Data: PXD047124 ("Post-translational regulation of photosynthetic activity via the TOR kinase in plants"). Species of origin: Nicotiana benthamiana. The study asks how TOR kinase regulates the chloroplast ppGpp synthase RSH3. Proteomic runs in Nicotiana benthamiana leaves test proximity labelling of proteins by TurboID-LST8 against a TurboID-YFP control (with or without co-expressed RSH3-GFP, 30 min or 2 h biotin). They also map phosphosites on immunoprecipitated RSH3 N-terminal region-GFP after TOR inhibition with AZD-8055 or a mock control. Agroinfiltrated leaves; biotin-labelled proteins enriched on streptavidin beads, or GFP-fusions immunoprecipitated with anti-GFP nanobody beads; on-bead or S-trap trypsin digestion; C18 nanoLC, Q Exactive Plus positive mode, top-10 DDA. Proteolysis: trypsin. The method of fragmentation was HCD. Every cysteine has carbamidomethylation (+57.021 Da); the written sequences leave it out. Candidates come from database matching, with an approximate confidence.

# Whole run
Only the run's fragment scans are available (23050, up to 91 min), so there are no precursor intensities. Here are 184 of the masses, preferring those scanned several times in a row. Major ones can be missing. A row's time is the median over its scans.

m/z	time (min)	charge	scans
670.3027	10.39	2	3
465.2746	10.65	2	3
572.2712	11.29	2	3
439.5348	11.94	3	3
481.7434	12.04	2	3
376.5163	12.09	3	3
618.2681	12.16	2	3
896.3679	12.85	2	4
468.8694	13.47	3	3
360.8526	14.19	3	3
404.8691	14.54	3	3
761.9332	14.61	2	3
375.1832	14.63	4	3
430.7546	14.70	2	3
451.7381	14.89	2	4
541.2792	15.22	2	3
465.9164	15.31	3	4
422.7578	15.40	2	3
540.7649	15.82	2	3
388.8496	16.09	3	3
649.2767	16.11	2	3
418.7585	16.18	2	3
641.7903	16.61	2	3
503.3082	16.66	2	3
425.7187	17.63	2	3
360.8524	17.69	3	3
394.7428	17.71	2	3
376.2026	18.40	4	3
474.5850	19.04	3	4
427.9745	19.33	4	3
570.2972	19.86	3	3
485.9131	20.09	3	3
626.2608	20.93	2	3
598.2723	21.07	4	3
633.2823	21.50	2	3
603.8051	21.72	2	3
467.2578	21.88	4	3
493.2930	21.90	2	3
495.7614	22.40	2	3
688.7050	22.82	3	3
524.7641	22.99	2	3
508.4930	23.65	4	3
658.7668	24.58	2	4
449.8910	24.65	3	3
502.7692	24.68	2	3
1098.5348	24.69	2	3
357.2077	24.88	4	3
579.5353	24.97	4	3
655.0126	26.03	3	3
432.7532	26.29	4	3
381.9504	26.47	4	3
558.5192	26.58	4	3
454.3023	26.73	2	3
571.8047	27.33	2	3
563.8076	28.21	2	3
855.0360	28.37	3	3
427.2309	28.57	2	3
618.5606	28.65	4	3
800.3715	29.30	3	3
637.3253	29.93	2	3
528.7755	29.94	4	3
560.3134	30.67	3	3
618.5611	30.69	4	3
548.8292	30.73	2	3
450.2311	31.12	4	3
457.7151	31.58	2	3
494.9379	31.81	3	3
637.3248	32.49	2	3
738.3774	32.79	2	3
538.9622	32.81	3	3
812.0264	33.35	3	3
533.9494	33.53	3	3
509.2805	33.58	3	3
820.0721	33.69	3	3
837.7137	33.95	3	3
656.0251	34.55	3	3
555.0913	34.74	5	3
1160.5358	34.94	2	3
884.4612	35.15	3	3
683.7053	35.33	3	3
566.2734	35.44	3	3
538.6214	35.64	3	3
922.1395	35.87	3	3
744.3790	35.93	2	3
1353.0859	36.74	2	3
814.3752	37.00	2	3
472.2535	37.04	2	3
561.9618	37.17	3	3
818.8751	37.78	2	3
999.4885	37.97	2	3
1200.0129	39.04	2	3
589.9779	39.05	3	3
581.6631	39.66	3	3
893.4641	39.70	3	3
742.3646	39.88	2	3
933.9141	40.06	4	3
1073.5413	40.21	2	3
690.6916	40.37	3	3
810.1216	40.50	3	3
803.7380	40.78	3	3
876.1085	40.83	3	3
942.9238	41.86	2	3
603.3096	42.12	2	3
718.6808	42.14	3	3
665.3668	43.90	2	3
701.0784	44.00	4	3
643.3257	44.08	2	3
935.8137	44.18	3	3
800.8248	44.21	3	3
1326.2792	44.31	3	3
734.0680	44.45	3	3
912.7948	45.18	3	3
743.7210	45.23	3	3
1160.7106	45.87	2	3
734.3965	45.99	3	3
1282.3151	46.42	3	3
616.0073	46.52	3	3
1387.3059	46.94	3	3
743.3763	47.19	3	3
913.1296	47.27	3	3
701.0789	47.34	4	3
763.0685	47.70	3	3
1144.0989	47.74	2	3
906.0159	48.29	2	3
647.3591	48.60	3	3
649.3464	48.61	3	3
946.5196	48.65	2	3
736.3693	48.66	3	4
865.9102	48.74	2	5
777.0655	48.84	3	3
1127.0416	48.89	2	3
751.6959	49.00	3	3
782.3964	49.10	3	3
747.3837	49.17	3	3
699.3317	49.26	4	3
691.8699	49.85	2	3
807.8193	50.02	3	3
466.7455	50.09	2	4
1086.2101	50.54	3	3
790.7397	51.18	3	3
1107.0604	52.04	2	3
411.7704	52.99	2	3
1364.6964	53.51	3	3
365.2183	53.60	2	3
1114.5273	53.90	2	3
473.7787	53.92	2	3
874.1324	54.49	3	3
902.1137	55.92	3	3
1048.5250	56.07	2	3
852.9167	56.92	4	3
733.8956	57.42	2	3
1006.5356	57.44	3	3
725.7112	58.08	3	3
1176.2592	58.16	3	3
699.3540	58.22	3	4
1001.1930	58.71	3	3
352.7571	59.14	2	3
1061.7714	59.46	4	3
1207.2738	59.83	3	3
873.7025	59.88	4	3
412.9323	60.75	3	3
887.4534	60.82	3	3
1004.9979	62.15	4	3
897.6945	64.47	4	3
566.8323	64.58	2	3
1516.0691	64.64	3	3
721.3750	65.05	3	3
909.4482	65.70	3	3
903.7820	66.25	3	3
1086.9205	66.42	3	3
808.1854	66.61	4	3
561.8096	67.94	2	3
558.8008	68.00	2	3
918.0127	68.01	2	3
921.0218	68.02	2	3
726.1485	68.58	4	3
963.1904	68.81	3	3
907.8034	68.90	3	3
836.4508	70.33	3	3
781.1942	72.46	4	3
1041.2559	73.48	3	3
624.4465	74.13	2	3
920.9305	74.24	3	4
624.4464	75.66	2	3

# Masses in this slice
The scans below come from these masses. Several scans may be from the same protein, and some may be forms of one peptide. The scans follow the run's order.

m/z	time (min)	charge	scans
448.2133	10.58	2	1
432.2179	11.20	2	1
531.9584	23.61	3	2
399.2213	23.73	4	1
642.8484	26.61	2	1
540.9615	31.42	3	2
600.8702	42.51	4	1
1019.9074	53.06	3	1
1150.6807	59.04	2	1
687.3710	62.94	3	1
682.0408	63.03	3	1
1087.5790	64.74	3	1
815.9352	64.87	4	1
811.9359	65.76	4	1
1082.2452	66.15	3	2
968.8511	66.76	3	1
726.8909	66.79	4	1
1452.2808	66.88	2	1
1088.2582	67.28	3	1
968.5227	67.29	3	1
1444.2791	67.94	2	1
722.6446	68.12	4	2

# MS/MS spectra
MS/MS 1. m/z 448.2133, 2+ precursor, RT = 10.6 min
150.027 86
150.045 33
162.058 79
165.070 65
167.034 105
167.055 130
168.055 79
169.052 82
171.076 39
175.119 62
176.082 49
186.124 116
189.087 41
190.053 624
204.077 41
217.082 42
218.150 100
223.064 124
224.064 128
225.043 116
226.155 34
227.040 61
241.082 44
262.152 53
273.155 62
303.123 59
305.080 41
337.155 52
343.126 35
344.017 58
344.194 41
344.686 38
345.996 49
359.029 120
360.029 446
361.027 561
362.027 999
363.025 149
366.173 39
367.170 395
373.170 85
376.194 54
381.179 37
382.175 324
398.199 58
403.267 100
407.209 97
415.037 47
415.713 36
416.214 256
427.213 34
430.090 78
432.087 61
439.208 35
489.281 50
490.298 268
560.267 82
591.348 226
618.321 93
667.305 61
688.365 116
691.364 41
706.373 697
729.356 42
Candidate peptides:
1. (+42.01)-M(+15.99)DTSGKAK (99%)
Identified fragments: 162.058 a1 | 190.053 b1 | 218.150 y2 | 241.082 b2-CH4SO | 273.155 internal SGK | 305.080 b2 | 344.194 internal SGKA | 344.686 y7-H2O 2+ | 403.267 y4 | 416.214 parent-CH4SO 2+ | 439.208 parent-H2O 2+ | 490.298 y5 | 591.348 y6 | 688.365 y7-H2O | 706.373 y7

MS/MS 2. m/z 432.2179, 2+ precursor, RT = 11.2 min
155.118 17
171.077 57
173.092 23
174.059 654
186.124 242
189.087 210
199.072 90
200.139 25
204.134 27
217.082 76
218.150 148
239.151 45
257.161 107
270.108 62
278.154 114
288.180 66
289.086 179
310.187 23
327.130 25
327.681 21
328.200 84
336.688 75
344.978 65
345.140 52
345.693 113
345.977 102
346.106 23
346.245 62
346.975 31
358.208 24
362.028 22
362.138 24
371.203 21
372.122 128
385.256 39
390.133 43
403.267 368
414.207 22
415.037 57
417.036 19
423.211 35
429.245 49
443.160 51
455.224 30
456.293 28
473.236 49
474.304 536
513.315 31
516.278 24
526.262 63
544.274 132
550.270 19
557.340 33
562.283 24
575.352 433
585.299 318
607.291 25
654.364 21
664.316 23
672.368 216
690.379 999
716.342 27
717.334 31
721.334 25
Candidate peptides:
1. (+42.01)-MDTAGKAK (99%)
Identified fragments: 173.092 internal TA | 174.059 b1 | 186.124 internal GK | 189.087 internal DT-CO | 199.072 internal DT-H2O | 200.139 y2-H2O | 217.082 internal DT | 218.150 y2 | 257.161 internal AGK | 288.180 y6 2+ | 289.086 b2 | 328.200 internal AGKA | 336.688 y7-H2O 2+ | 345.140 internal DTAG | 345.693 y7 2+ | 346.245 y3 | 358.208 internal TAGK | 362.138 a3 | 372.122 b3-H2O | 385.256 y4-H2O | 390.133 b3 | 403.267 y4 | 423.211 parent-H2O 2+ | 443.160 b4-H2O | 474.304 y5 | 557.340 y6-H2O | 575.352 y6 | 672.368 y7-H2O | 690.379 y7

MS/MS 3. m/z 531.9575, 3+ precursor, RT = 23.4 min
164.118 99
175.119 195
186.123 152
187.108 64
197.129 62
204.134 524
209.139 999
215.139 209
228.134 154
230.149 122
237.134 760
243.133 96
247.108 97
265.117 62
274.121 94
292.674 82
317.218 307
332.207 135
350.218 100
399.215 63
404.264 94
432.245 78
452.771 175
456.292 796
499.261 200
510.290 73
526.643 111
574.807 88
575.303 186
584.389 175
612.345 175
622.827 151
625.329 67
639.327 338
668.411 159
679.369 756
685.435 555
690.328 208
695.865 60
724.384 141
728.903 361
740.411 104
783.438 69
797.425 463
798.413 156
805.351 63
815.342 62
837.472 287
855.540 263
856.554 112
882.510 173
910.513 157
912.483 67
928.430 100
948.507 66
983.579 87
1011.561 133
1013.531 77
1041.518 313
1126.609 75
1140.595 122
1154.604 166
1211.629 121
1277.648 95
Candidate peptides:
1. HVLLAVRN(+0.98)DEELGK (98%)
Identified fragments: 186.123 y2-H2O | 187.108 y2-NH3 | 204.134 y2 | 209.139 a2 | 215.139 internal EL-CO | 237.134 b2 | 243.133 internal EL | 317.218 y3 | 332.207 b3-H2O | 350.218 b3 | 452.771 b8 2+ | 510.290 b9 2+ | 574.807 b10 2+ | 575.303 y5 | 622.827 y11 2+ | 639.327 b11 2+ | 679.369 y12 2+ | 690.328 y6 | 695.865 b12 2+ | 724.384 b13 2+ | 728.903 y13 2+ | 805.351 y7 | 1277.648 b11

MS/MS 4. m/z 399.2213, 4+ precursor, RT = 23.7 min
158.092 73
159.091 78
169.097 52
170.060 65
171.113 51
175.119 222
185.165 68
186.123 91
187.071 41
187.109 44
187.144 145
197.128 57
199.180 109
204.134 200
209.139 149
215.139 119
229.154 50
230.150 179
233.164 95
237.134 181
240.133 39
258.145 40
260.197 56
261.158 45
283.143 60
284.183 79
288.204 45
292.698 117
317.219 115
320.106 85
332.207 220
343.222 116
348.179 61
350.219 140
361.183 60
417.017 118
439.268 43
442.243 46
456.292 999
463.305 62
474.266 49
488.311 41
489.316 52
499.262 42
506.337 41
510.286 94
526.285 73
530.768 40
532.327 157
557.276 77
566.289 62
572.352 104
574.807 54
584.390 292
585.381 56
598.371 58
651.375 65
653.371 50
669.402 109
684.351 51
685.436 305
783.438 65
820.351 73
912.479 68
The same neutral mass as scan 3, in a different charge state and at about the same time. The peaks in common include scan 3's b2, b3, b9 2+, b10 2+, y2 and y3.
Candidate peptides:
1. HVLLAVRN(+0.98)DEELGK (95%)
Identified fragments: 186.123 y2-H2O | 187.109 y2-NH3 | 204.134 y2 | 209.139 a2 | 237.134 b2 | 317.219 y3 | 332.207 b3-H2O | 350.219 b3 | 442.243 internal AVRN(+0.98) | 463.305 b4 | 510.286 b9 2+ | 530.768 y9 2+ | 557.276 y10-H2O 2+ | 566.289 y10 2+ | 574.807 b10 2+

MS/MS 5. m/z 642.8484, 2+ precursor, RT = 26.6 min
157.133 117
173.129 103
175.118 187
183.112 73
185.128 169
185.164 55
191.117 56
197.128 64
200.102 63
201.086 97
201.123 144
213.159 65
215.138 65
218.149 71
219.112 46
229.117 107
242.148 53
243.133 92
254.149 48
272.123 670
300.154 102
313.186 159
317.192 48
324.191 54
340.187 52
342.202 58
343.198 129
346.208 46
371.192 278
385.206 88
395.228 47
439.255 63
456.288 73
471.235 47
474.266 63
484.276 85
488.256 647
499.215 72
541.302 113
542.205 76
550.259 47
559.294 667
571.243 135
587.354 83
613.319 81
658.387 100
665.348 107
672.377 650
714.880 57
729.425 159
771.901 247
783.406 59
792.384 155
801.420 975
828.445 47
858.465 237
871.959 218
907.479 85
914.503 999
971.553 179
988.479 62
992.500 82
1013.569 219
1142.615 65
Candidate peptides:
1. AAEVLELAGNAAR (99%)
Identified fragments: 157.133 internal LA-CO | 175.118 y1 | 185.128 internal LA | 185.164 internal VL-CO | 201.086 internal AE | 201.123 internal EV-CO | 213.159 internal VL | 215.138 internal LE-CO | 229.117 internal EV | 242.148 internal LAG | 243.133 internal LE | 272.123 b3 | 300.154 internal AEV | 317.192 y3 | 324.191 internal EVL-H2O | 342.202 internal EVL | 343.198 a4 | 371.192 b4 | 471.235 y5-NH3 | 484.276 b5 | 488.256 y5 | 559.294 y6 | 613.319 b6 | 672.377 y7 | 783.406 y8-H2O | 801.420 y8 | 914.503 y9 | 1013.569 y10 | 1142.615 y11

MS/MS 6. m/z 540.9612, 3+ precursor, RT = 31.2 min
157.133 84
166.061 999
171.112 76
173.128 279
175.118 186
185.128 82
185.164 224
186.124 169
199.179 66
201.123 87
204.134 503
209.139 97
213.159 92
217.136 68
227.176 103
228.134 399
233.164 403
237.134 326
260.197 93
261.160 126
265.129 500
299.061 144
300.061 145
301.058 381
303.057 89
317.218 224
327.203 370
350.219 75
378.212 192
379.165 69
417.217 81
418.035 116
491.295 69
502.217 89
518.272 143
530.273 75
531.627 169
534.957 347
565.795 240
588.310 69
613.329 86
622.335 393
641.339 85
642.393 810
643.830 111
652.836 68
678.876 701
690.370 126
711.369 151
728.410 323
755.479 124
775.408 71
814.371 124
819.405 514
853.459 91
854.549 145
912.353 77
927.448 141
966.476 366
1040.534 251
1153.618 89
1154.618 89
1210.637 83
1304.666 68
Against scan 4, this peptide measures about 27.01 Da heavier. The peaks in common include that scan's y2 and y3. Moved by the same mass, divided by the ion's charge: that scan's b10 2+ to 588.310.
Candidate peptides:
1. (+27.99)-HVLLAVRNDEELGK (90%)
Identified fragments: 157.133 internal LA-CO | 166.061 b1 | 171.112 internal AV | 185.128 internal LA | 185.164 internal VL-CO | 186.124 y2-H2O | 199.179 internal LL-CO | 204.134 y2 | 213.159 internal VL | 227.176 internal LL | 237.134 a2 | 265.129 b2 | 317.218 y3 | 350.219 a3 | 378.212 b3 | 491.295 b4 | 530.273 y9 2+ | 534.957 parent-H2O 3+ | 565.795 y10 2+ | 588.310 b10 2+ | 613.329 y11-H2O 2+ | 622.335 y11 2+ | 643.830 b11-H2O 2+ | 652.836 b11 2+ | 678.876 y12 2+ | 728.410 y13 2+ | 1304.666 b11

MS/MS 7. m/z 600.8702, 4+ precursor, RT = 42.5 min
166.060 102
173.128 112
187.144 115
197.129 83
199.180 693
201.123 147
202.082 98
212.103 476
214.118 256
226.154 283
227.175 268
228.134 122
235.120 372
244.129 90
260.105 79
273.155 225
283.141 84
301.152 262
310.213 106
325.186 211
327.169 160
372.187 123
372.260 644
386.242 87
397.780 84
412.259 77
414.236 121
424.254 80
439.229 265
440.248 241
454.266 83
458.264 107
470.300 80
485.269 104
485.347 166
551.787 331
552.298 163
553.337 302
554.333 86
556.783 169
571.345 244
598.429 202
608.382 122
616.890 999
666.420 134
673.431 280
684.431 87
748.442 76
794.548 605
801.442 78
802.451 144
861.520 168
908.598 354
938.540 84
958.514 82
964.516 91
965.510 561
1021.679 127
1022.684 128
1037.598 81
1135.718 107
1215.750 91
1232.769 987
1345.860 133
Candidate peptides:
1. LLSGVTIASGGVLPNINPVLLPKK (99%)
Identified fragments: 173.128 internal LS-CO | 197.129 internal PV | 199.180 a2 | 201.123 internal LS | 202.082 internal SGG | 212.103 internal PN | 214.118 internal GGV | 226.154 internal PK | 227.175 b2 | 228.134 internal NI | 244.129 internal SGV | 301.152 internal SGGV | 310.213 internal VLP | 325.186 internal LPN | 372.260 y3 | 397.780 y7 2+ | 424.254 internal VLPN | 439.229 internal PNIN | 470.300 b5 | 485.347 y4 | 553.337 b6-H2O | 571.345 b6 | 598.429 y5 | 608.382 y11-NH3 2+ | 616.890 y11 2+ | 666.420 b7-H2O | 673.431 y12 2+ | 684.431 b7 | 794.548 y7 | 908.598 y8 | 938.540 b11-H2O | 1021.679 y9 | 1022.684 y9 isotope | 1037.598 b12-H2O | 1135.718 y10 | 1215.750 y11-NH3 | 1232.769 y11 | 1345.860 y12

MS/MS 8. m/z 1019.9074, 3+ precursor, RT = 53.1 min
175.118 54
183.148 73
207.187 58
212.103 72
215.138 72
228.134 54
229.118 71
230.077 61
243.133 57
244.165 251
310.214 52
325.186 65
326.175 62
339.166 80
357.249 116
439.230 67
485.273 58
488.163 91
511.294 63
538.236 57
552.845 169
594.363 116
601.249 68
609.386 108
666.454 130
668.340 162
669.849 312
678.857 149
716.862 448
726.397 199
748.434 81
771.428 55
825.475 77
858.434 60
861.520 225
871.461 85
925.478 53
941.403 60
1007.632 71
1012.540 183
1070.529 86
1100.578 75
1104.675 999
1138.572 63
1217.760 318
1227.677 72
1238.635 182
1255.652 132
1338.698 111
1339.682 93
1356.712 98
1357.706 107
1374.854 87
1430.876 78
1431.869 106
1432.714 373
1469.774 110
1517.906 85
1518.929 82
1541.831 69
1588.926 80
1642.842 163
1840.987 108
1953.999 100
Candidate peptides:
1. NDEELGKLLSGVTIASGGVLPNINPVLLPK (99%)
Identified fragments: 212.103 internal PN | 215.138 internal TI | 228.134 internal NI | 230.077 b2 | 243.133 internal EL | 244.165 y2 | 310.214 internal VLP | 325.186 internal LPN | 357.249 y3 | 439.230 internal PNIN | 488.163 b4 | 552.845 y10 2+ | 601.249 b5 | 609.386 y11 2+ | 666.454 y6 | 669.849 b13-H2O 2+ | 678.857 b13 2+ | 726.397 b14-H2O 2+ | 871.461 b18 2+ | 1007.632 y9 | 1012.540 b9 | 1104.675 y10 | 1138.572 b11-H2O | 1217.760 y11 | 1238.635 b12-NH3 | 1255.652 b12 | 1338.698 b13-H2O | 1339.682 b13-NH3 | 1356.712 b13 | 1357.706 b13 isotope | 1430.876 y14 | 1431.869 y14 isotope | 1469.774 b14 | 1517.906 y15 | 1588.926 y16 | 1840.987 b19

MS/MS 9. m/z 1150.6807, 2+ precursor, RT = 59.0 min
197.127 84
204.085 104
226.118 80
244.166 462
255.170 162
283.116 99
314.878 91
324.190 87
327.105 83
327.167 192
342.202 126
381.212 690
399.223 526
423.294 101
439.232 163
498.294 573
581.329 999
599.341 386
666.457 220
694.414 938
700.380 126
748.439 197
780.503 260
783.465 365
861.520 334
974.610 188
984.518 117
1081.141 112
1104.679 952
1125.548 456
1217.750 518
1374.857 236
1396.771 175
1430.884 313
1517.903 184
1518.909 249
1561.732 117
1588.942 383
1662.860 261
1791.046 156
Compared with scan 8, the neutral mass is about 757.35 Da lighter. The peaks in common include that scan's y2, y6, y10, y11, y14, y15 and y16. Moved by the same mass: scan 8's b12 to 498.294 (b5 here).
Candidate peptides:
1. (+27.99)-LLSGVTIASGGVLPNINPVLLPK (90%)
Identified fragments: 197.127 internal PV | 244.166 y2 | 255.170 b2 | 324.190 b3-H2O | 342.202 b3 | 381.212 b4-H2O | 399.223 b4 | 423.294 internal PVLL | 439.232 internal PNIN | 498.294 b5 | 581.329 b6-H2O | 599.341 b6 | 666.457 y6 | 694.414 b7-H2O | 780.503 y7 | 783.465 b8 | 1104.679 y10 | 1217.750 y11 | 1430.884 y14 | 1517.903 y15 | 1518.909 y15 isotope | 1588.942 y16

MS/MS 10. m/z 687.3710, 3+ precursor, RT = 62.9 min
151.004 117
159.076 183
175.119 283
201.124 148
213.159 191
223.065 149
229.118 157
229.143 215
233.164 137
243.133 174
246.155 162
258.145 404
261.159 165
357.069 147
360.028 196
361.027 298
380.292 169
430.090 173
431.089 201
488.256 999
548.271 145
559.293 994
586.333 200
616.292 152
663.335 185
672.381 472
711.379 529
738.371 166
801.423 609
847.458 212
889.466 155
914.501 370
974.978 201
Relative to scan 5, the neutral mass is about 775.41 Da heavier. Shared peaks include scan 5's y1, y5, y6, y7, y8 and y9.
Candidate peptides:
1. SAVLEYLAAEVLELAGNAAR (99%)
Identified fragments: 159.076 b2 | 175.119 y1 | 201.124 internal EV-CO | 213.159 internal VL | 229.118 internal EV | 243.133 internal LE | 246.155 y2 | 258.145 b3 | 488.256 y5 | 559.293 y6 | 663.335 b6 | 672.381 y7 | 801.423 y8 | 847.458 b8 | 914.501 y9

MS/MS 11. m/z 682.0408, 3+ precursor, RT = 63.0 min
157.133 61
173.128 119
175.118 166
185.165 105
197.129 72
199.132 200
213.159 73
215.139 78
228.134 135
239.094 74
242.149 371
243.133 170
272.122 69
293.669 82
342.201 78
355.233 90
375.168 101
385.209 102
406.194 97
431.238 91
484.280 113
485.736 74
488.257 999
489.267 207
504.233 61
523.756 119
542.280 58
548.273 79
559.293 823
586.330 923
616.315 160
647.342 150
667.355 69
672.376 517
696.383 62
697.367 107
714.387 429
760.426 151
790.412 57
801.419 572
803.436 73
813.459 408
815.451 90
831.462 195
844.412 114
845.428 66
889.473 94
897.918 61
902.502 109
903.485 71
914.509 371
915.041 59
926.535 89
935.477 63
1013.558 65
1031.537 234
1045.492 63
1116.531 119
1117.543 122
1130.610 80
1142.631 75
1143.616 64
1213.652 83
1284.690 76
Relative to scan 5, the neutral mass is about 759.42 Da heavier. Shared peaks include that scan's y1, y5, y6, y7, y8, y9, y10 and y11. Shifted by that mass: scan 5's b3 to 1031.537 (b10 here), b4 to 1130.610 (b11 here).
Candidate peptides:
1. AAVLEYLAAEVLELAGNAAR (99%)
Identified fragments: 175.118 y1 | 185.165 internal VL-CO | 213.159 internal VL | 215.139 internal LE-CO | 242.149 b3 | 243.133 internal LE | 272.122 internal AAE | 342.201 internal VLE | 355.233 b4 | 385.209 internal LAAE | 406.194 internal LEY | 431.238 y4 | 484.280 b5 | 488.257 y5 | 559.293 y6 | 647.342 b6 | 672.376 y7 | 760.426 b7 | 801.419 y8 | 813.459 b8-H2O | 831.462 b8 | 902.502 b9 | 914.509 y9 | 1013.558 y10 | 1031.537 b10 | 1130.610 b11 | 1142.631 y11 | 1213.652 y12 | 1284.690 y13

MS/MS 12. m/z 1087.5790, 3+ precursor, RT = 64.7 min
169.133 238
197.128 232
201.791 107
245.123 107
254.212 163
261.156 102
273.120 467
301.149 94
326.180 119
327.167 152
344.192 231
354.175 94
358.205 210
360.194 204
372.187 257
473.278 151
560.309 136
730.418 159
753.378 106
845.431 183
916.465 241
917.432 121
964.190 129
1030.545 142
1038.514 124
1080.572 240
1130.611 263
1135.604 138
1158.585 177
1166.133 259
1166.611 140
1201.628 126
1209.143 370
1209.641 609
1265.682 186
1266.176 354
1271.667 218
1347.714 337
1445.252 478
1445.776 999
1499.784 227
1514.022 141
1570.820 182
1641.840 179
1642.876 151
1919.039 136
Candidate peptides:
1. VGSGAPVYLSAVLEYLAAEVLELAGNAARDNK (90%)
Identified fragments: 261.156 y2 | 273.120 internal GSGA | 301.149 b4 | 344.192 a5 | 354.175 b5-H2O | 360.194 internal PVY | 372.187 b5 | 473.278 internal PVYL | 560.309 internal PVYLS | 845.431 y8 | 916.465 y9 | 1080.572 y20 2+ | 1158.585 y11 | 1209.143 y23 2+ | 1209.641 y23 2+ isotope | 1265.682 y24 2+ | 1266.176 y24 2+ isotope | 1271.667 y12 | 1445.252 y27 2+ | 1499.784 y14 | 1570.820 y15 | 1641.840 y16

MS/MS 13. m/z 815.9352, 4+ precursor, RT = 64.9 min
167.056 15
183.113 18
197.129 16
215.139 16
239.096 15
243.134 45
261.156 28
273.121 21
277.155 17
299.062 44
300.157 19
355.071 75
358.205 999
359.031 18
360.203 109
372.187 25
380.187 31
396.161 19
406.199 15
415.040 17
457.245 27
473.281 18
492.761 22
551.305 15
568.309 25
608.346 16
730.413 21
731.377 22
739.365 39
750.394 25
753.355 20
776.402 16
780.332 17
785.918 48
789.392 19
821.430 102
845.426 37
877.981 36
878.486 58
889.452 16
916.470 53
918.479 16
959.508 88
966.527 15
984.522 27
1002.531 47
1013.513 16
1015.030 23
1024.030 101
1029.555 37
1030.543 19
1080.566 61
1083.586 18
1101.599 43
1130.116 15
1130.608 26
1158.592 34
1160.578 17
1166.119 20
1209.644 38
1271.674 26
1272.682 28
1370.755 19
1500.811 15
Same neutral mass as scan 12, in a different charge state and at about the same time. Recurring here: scan 12's b5, y2, y8, y9, y11, y12 and y20 2+.
Candidate peptides:
1. VGSGAPVYLSAVLEYLAAEVLELAGNAARDNK (99%)
Identified fragments: 261.156 y2 | 273.121 internal GSGA | 300.157 internal AEV | 372.187 b5 | 406.199 internal LEY | 473.281 internal PVYL | 568.309 b7 | 731.377 b8 | 750.394 y14 2+ | 785.918 y15 2+ | 821.430 y16 2+ | 845.426 y8 | 877.981 y17 2+ | 878.486 y17 2+ isotope | 916.470 y9 | 959.508 y18 2+ | 984.522 b11-H2O | 1002.531 b11 | 1015.030 y19-H2O 2+ | 1024.030 y19 2+ | 1029.555 y10 | 1080.566 y20 2+ | 1083.586 b12-H2O | 1101.599 b12 | 1130.116 y21 2+ | 1158.592 y11 | 1271.674 y12 | 1272.682 y12 isotope | 1370.755 y13 | 1500.811 b30 2+

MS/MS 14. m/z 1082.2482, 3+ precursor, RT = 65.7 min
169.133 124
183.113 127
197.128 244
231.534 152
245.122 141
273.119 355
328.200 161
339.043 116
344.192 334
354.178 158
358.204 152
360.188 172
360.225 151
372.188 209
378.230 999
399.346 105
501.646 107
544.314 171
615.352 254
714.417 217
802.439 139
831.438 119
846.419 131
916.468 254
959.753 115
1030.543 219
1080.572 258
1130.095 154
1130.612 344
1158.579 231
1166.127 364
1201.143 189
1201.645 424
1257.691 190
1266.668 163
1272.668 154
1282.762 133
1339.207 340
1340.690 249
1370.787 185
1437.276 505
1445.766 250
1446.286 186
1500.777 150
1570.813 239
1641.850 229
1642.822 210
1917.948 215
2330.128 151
Candidate peptides:
1. VGSGAPVYLAAVLEYLAAEVLELAGNAARDNK (90%)
Identified fragments: 273.119 internal GSGA | 344.192 a5 | 354.178 b5-H2O | 372.188 b5 | 544.314 internal PVYLA | 615.352 internal PVYLAA | 916.468 y9 | 1080.572 y20 2+ | 1130.095 y21 2+ | 1158.579 y11 | 1201.143 y23 2+ | 1201.645 y23 2+ isotope | 1257.691 y24 2+ | 1339.207 y25 2+ | 1437.276 y27 2+ | 1570.813 y15 | 1641.850 y16

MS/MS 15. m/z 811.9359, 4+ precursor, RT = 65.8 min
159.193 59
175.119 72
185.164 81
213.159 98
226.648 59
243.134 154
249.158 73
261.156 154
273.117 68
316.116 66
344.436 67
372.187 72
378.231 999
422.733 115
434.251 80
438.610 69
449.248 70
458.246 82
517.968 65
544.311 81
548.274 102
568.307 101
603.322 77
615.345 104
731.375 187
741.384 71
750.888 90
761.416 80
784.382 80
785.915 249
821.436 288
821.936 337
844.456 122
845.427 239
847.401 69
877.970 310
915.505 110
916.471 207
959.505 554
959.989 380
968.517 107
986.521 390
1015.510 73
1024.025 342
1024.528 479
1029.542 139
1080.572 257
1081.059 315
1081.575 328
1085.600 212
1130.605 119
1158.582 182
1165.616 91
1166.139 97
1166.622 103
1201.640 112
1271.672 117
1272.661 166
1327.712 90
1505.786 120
Same neutral mass as scan 14, at another charge and at about the same time. The peaks in common include scan 14's b5, y9, y11 and y20 2+.
Candidate peptides:
1. VGSGAPVYLAAVLEYLAAEVLELAGNAARDNK (99%)
Identified fragments: 185.164 internal VL-CO | 213.159 internal VL | 243.134 internal LE | 261.156 y2 | 273.117 internal GSGA | 372.187 b5 | 544.311 internal PVYLA | 568.307 b7 | 603.322 y5 | 731.375 b8 | 741.384 y14-H2O 2+ | 785.915 y15 2+ | 821.436 y16 2+ | 821.936 y16 2+ isotope | 844.456 b9 | 845.427 y8 | 877.970 y17 2+ | 915.505 b10 | 916.471 y9 | 959.505 y18 2+ | 968.517 b11-H2O | 986.521 b11 | 1015.510 y19-NH3 2+ | 1024.025 y19 2+ | 1024.528 y19 2+ isotope | 1029.542 y10 | 1080.572 y20 2+ | 1085.600 b12 | 1158.582 y11 | 1165.616 y22 2+ | 1271.672 y12 | 1327.712 b14

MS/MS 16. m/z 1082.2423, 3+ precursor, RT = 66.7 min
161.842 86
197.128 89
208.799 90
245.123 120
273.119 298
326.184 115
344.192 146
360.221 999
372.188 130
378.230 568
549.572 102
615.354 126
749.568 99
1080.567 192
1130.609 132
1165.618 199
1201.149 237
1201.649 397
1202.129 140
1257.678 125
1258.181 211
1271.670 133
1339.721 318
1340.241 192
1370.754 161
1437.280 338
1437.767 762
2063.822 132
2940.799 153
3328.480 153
The same neutral mass as scan 15, at another charge. Shared peaks include scan 15's b5, y12, y20 2+ and y22 2+.
Candidate peptides:
1. VGSGAPVYLAAVLEYLAAEVLELAGNAARDNK (60%)
Identified fragments: 273.119 internal GSGA | 344.192 a5 | 372.188 b5 | 615.354 internal PVYLAA | 1080.567 y20 2+ | 1165.618 y22 2+ | 1201.149 y23 2+ | 1201.649 y23 2+ isotope | 1257.678 y24 2+ | 1258.181 y24 2+ isotope | 1271.670 y12 | 1370.754 y13 | 1437.280 y27 2+

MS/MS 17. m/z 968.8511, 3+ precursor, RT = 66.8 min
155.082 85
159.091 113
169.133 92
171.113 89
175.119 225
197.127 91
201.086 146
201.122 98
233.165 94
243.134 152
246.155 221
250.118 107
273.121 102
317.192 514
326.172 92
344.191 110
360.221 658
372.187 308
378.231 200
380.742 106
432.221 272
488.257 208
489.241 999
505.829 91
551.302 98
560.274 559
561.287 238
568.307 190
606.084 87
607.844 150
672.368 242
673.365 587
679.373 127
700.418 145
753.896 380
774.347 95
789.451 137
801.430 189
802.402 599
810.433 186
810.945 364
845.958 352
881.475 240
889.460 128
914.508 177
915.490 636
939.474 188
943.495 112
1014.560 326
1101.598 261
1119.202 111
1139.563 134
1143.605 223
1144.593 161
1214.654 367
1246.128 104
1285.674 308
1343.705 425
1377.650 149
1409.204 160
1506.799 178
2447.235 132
Relative to scan 13, this peptide measures about 356.18 Da lighter. Shared peaks include that scan's b5, b7 and b12. Moved by the same mass: scan 13's y8 to 489.241 (y5 here), y10 to 673.365 (y7 here), y11 to 802.402 (y8 here), y12 to 915.490 (y9 here), y13 to 1014.560 (y10 here).
Candidate peptides:
1. VGSGAPVYLSAVLEYLAAEVLELAGN(+0.98)AAR (98%)
Identified fragments: 169.133 internal PV-CO | 171.113 internal AV | 175.119 y1 | 197.127 internal PV | 201.086 internal AE | 201.122 internal LS | 243.134 internal LE | 246.155 y2 | 273.121 internal GSGA | 317.192 y3 | 344.191 a5 | 372.187 b5 | 432.221 y4 | 489.241 y5 | 560.274 y6 | 568.307 b7 | 673.365 y7 | 802.402 y8 | 915.490 y9 | 943.495 y18-NH3 2+ | 1014.560 y10 | 1101.598 b12 | 1143.605 y11 | 1214.654 b13 | 1285.674 y13 | 1343.705 b14 | 1506.799 b15

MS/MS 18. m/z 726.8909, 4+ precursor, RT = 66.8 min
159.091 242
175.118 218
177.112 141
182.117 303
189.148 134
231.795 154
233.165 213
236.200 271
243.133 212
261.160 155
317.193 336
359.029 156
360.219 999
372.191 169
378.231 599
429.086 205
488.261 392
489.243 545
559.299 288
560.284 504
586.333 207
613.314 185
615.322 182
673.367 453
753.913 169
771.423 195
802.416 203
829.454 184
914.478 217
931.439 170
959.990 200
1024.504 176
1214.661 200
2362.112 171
The same neutral mass as scan 17, at another charge and at about the same time. Shared peaks include scan 17's b5, b13, y1, y3, y5, y6, y7 and y8.
Candidate peptides:
1. VGSGAPVYLSAVLEYLAAEVLELAGN(+0.98)AAR (85%)
Identified fragments: 175.118 y1 | 317.193 y3 | 372.191 b5 | 489.243 y5 | 560.284 y6 | 673.367 y7 | 802.416 y8 | 1214.661 b13

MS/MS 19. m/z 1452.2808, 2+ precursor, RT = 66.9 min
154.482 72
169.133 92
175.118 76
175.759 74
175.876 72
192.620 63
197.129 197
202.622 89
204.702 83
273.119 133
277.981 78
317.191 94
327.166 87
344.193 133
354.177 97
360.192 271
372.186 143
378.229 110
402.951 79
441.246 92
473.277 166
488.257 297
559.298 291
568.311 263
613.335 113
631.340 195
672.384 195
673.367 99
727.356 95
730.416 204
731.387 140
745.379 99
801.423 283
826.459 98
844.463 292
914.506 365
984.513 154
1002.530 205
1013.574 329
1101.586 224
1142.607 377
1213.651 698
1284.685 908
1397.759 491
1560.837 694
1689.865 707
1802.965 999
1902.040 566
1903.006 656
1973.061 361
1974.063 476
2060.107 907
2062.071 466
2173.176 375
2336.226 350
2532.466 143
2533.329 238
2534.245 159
Compared with scan 17, the neutral mass is about 0.98 Da lighter. The peaks in common include that scan's b5, b7, b12, y1 and y3. Moved by the same mass: that scan's y5 to 488.257, y6 to 559.298, y7 to 672.384, y8 to 801.423, y9 to 914.506.
Candidate peptides:
1. VGSGAPVYLSAVLEYLAAEVLELAGNAAR (99%)
Identified fragments: 169.133 internal PV-CO | 175.118 y1 | 197.129 internal PV | 273.119 internal GSGA | 317.191 y3 | 344.193 a5 | 354.177 b5-H2O | 360.192 internal PVY | 372.186 b5 | 473.277 internal PVYL | 488.257 y5 | 559.298 y6 | 568.311 b7 | 631.340 internal PVYLSA | 672.384 y7 | 731.387 b8 | 801.423 y8 | 826.459 b9-H2O | 844.463 b9 | 914.506 y9 | 984.513 b11-H2O | 1002.530 b11 | 1013.574 y10 | 1101.586 b12 | 1142.607 y11 | 1213.651 y12 | 1284.685 y13 | 1397.759 y14 | 1560.837 y15 | 1689.865 y16 | 1802.965 y17 | 1902.040 y18 | 1973.061 y19 | 1974.063 y19 isotope | 2060.107 y20 | 2173.176 y21 | 2336.226 y22

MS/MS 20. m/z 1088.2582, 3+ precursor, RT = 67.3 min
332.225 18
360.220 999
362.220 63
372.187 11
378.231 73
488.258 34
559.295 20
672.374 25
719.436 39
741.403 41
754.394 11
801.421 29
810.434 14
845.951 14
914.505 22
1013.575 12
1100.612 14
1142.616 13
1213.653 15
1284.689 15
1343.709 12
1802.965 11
Candidate peptides:
1. VGSGAPVYLSAVLEYLAAEVLELAGNAARDNK at M+2 (40%)
Identified fragments: 372.187 b5 | 741.403 y14-H2O 2+ | 1343.709 b14

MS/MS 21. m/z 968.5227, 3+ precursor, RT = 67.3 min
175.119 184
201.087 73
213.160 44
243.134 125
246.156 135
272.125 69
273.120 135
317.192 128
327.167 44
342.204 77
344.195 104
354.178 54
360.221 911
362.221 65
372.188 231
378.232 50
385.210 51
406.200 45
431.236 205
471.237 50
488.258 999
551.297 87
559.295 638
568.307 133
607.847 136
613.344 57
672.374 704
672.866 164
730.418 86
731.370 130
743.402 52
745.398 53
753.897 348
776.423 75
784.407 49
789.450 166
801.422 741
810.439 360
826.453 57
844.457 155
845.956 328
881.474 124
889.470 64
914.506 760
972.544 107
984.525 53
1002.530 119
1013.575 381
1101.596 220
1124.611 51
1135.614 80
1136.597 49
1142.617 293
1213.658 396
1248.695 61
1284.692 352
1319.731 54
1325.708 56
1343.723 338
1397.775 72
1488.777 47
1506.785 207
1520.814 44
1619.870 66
The same neutral mass as scan 19, at another charge and at about the same time. Recurring here: that scan's y7, y8, y9, y10, y11, y12, y13 and y14.
Candidate peptides:
1. VGSGAPVYLSAVLEYLAAEVLELAGNAAR (99%)
Identified fragments: 175.119 y1 | 201.087 internal AE | 213.160 internal VL | 243.134 internal LE | 246.156 y2 | 272.125 internal AAE | 273.120 internal GSGA | 317.192 y3 | 342.204 internal VLE | 344.195 a5 | 354.178 b5-H2O | 372.188 b5 | 385.210 internal LAAE | 406.200 internal LEY | 431.236 y4 | 471.237 y5-NH3 | 488.258 y5 | 559.295 y6 | 568.307 b7 | 672.374 y7 | 731.370 b8 | 801.422 y8 | 826.453 b9-H2O | 844.457 b9 | 914.506 y9 | 1002.530 b11 | 1013.575 y10 | 1101.596 b12 | 1124.611 y11-H2O | 1142.617 y11 | 1213.658 y12 | 1284.692 y13 | 1325.708 b14-H2O | 1343.723 b14 | 1397.775 y14 | 1488.777 b15-H2O | 1506.785 b15 | 1619.870 b16

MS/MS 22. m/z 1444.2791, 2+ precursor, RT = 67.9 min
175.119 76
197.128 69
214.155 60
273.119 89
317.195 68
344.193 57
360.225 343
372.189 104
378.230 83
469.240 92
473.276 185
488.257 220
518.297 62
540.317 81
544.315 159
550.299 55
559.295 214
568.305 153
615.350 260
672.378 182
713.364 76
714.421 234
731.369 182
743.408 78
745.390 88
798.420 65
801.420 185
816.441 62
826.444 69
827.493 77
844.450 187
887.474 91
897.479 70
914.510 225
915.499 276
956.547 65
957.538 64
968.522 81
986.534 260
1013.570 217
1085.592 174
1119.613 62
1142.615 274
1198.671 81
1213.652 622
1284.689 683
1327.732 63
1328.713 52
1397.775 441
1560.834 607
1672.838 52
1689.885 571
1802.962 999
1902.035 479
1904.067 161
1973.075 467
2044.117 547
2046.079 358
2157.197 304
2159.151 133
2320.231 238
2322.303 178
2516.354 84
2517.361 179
Compared with scan 15, the neutral mass is about 357.17 Da lighter. Recurring here: that scan's b5, b7, b8, b9, b10, b11, b12 and b14. Shifted by that mass: that scan's y8 to 488.257 (y5 here), y9 to 559.295 (y6 here), y10 to 672.378 (y7 here), y11 to 801.420 (y8 here), y12 to 914.510 (y9 here).
Candidate peptides:
1. VGSGAPVYLAAVLEYLAAEVLELAGNAAR (99%)
Identified fragments: 175.119 y1 | 197.128 internal PV | 273.119 internal GSGA | 317.195 y3 | 344.193 a5 | 372.189 b5 | 469.240 b6 | 473.276 internal PVYL | 488.257 y5 | 540.317 a7 | 544.315 internal PVYLA | 550.299 b7-H2O | 559.295 y6 | 568.305 b7 | 615.350 internal PVYLAA | 672.378 y7 | 713.364 b8-H2O | 731.369 b8 | 801.420 y8 | 826.444 b9-H2O | 844.450 b9 | 897.479 b10-H2O | 914.510 y9 | 915.499 b10 | 968.522 b11-H2O | 986.534 b11 | 1013.570 y10 | 1085.592 b12 | 1142.615 y11 | 1198.671 b13 | 1213.652 y12 | 1284.689 y13 | 1327.732 b14 | 1397.775 y14 | 1560.834 y15 | 1672.838 y16-NH3 | 1689.885 y16 | 1802.962 y17 | 1902.035 y18 | 1973.075 y19 | 2044.117 y20 | 2157.197 y21 | 2320.231 y22 | 2516.354 y24 | 2517.361 y24 isotope

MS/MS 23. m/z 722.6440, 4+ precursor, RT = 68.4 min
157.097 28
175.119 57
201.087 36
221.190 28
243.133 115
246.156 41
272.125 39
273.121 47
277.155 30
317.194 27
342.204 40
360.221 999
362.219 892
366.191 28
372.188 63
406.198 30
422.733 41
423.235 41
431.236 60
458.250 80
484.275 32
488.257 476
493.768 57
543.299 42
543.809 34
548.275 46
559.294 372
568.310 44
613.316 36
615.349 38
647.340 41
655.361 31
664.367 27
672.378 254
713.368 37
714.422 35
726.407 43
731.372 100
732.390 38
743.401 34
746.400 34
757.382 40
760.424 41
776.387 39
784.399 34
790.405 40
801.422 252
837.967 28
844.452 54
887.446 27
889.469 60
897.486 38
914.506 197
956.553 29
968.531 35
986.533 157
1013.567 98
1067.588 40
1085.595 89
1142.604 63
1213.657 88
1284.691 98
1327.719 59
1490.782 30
Same neutral mass as scan 22, in a different charge state and at about the same time. The peaks in common include that scan's y6, y7, y8, y9, y10, y11, y12 and y13.
Candidate peptides:
1. VGSGAPVYLAAVLEYLAAEVLELAGNAAR (99%)
Identified fragments: 157.097 b2 | 175.119 y1 | 201.087 internal AE | 243.133 internal LE | 246.156 y2 | 272.125 internal AAE | 273.121 internal GSGA | 277.155 internal YL | 317.194 y3 | 342.204 internal VLE | 372.188 b5 | 406.198 internal LEY | 431.236 y4 | 488.257 y5 | 559.294 y6 | 568.310 b7 | 615.349 internal PVYLAA | 655.361 y7-NH3 | 672.378 y7 | 713.368 b8-H2O | 731.372 b8 | 784.399 y8-NH3 | 801.422 y8 | 844.452 b9 | 897.486 b10-H2O | 914.506 y9 | 968.531 b11-H2O | 986.533 b11 | 1013.567 y10 | 1067.588 b12-H2O | 1085.595 b12 | 1142.604 y11 | 1213.657 y12 | 1284.691 y13 | 1327.719 b14 | 1490.782 b15

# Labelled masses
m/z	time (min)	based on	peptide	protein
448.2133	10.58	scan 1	(+42.01)-M(+15.99)DTSGKAK	a variant or close relative of Histone H2A (A0A1U7VWI1)
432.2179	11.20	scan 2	(+42.01)-MDTAGKAK	Histone H2A (A0A1U7VWI1)
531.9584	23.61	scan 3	HVLLAVRN(+0.98)DEELGK	Histone H2A (A0A1U7VWI1)
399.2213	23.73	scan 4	HVLLAVRN(+0.98)DEELGK	Histone H2A (A0A1U7VWI1)
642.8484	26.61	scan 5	AAEVLELAGNAAR	Histone H2A (A0A1U7VWI1)
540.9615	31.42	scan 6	(+27.99)-HVLLAVRNDEELGK	Histone H2A (A0A1U7VWI1)
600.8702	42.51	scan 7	LLSGVTIASGGVLPNINPVLLPKK	a variant or close relative of Histone H2A (A0A1U7VWI1)
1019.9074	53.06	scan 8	NDEELGKLLSGVTIASGGVLPNINPVLLPK	a variant or close relative of Histone H2A (A0A1U7VWI1)
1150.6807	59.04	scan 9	(+27.99)-LLSGVTIASGGVLPNINPVLLPK	a variant or close relative of Histone H2A (A0A1U7VWI1)
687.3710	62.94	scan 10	SAVLEYLAAEVLELAGNAAR	a variant or close relative of Histone H2A (A0A1U7VWI1)
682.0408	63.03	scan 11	AAVLEYLAAEVLELAGNAAR	Histone H2A (A0A1U7VWI1)
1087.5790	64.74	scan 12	VGSGAPVYLSAVLEYLAAEVLELAGNAARDNK	a variant or close relative of Histone H2A (A0A1U7VWI1)
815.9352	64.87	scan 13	VGSGAPVYLSAVLEYLAAEVLELAGNAARDNK	a variant or close relative of Histone H2A (A0A1U7VWI1)
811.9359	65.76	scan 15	VGSGAPVYLAAVLEYLAAEVLELAGNAARDNK	Histone H2A (A0A1U7VWI1)
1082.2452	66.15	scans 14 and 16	VGSGAPVYLAAVLEYLAAEVLELAGNAARDNK	Histone H2A (A0A1U7VWI1)
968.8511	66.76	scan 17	VGSGAPVYLSAVLEYLAAEVLELAGN(+0.98)AAR	a variant or close relative of Histone H2A (A0A1U7VWI1)
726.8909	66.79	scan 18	VGSGAPVYLSAVLEYLAAEVLELAGN(+0.98)AAR	a variant or close relative of Histone H2A (A0A1U7VWI1)
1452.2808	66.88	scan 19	VGSGAPVYLSAVLEYLAAEVLELAGNAAR	a variant or close relative of Histone H2A (A0A1U7VWI1)
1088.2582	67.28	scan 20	VGSGAPVYLSAVLEYLAAEVLELAGNAARDNK at M+2 (only a guess)	a variant or close relative of Histone H2A (A0A1U7VWI1), if the peptide is right
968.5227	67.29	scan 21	VGSGAPVYLSAVLEYLAAEVLELAGNAAR	a variant or close relative of Histone H2A (A0A1U7VWI1)
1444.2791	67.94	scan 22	VGSGAPVYLAAVLEYLAAEVLELAGNAAR	Histone H2A (A0A1U7VWI1)
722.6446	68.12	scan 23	VGSGAPVYLAAVLEYLAAEVLELAGNAAR	Histone H2A (A0A1U7VWI1)

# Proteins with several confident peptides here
- Scans 1, 2, 3, 4, 5, 6, 7, 8, 9, 10, 11, 12, 13, 14, 15, 17, 18, 19, 21, 22 and 23: 13 peptides of Histone H2A (LOC104218071, A0A1U7VWI1, Nicotiana sylvestris) or of its close relatives. Scans 16 and 20 may belong here too.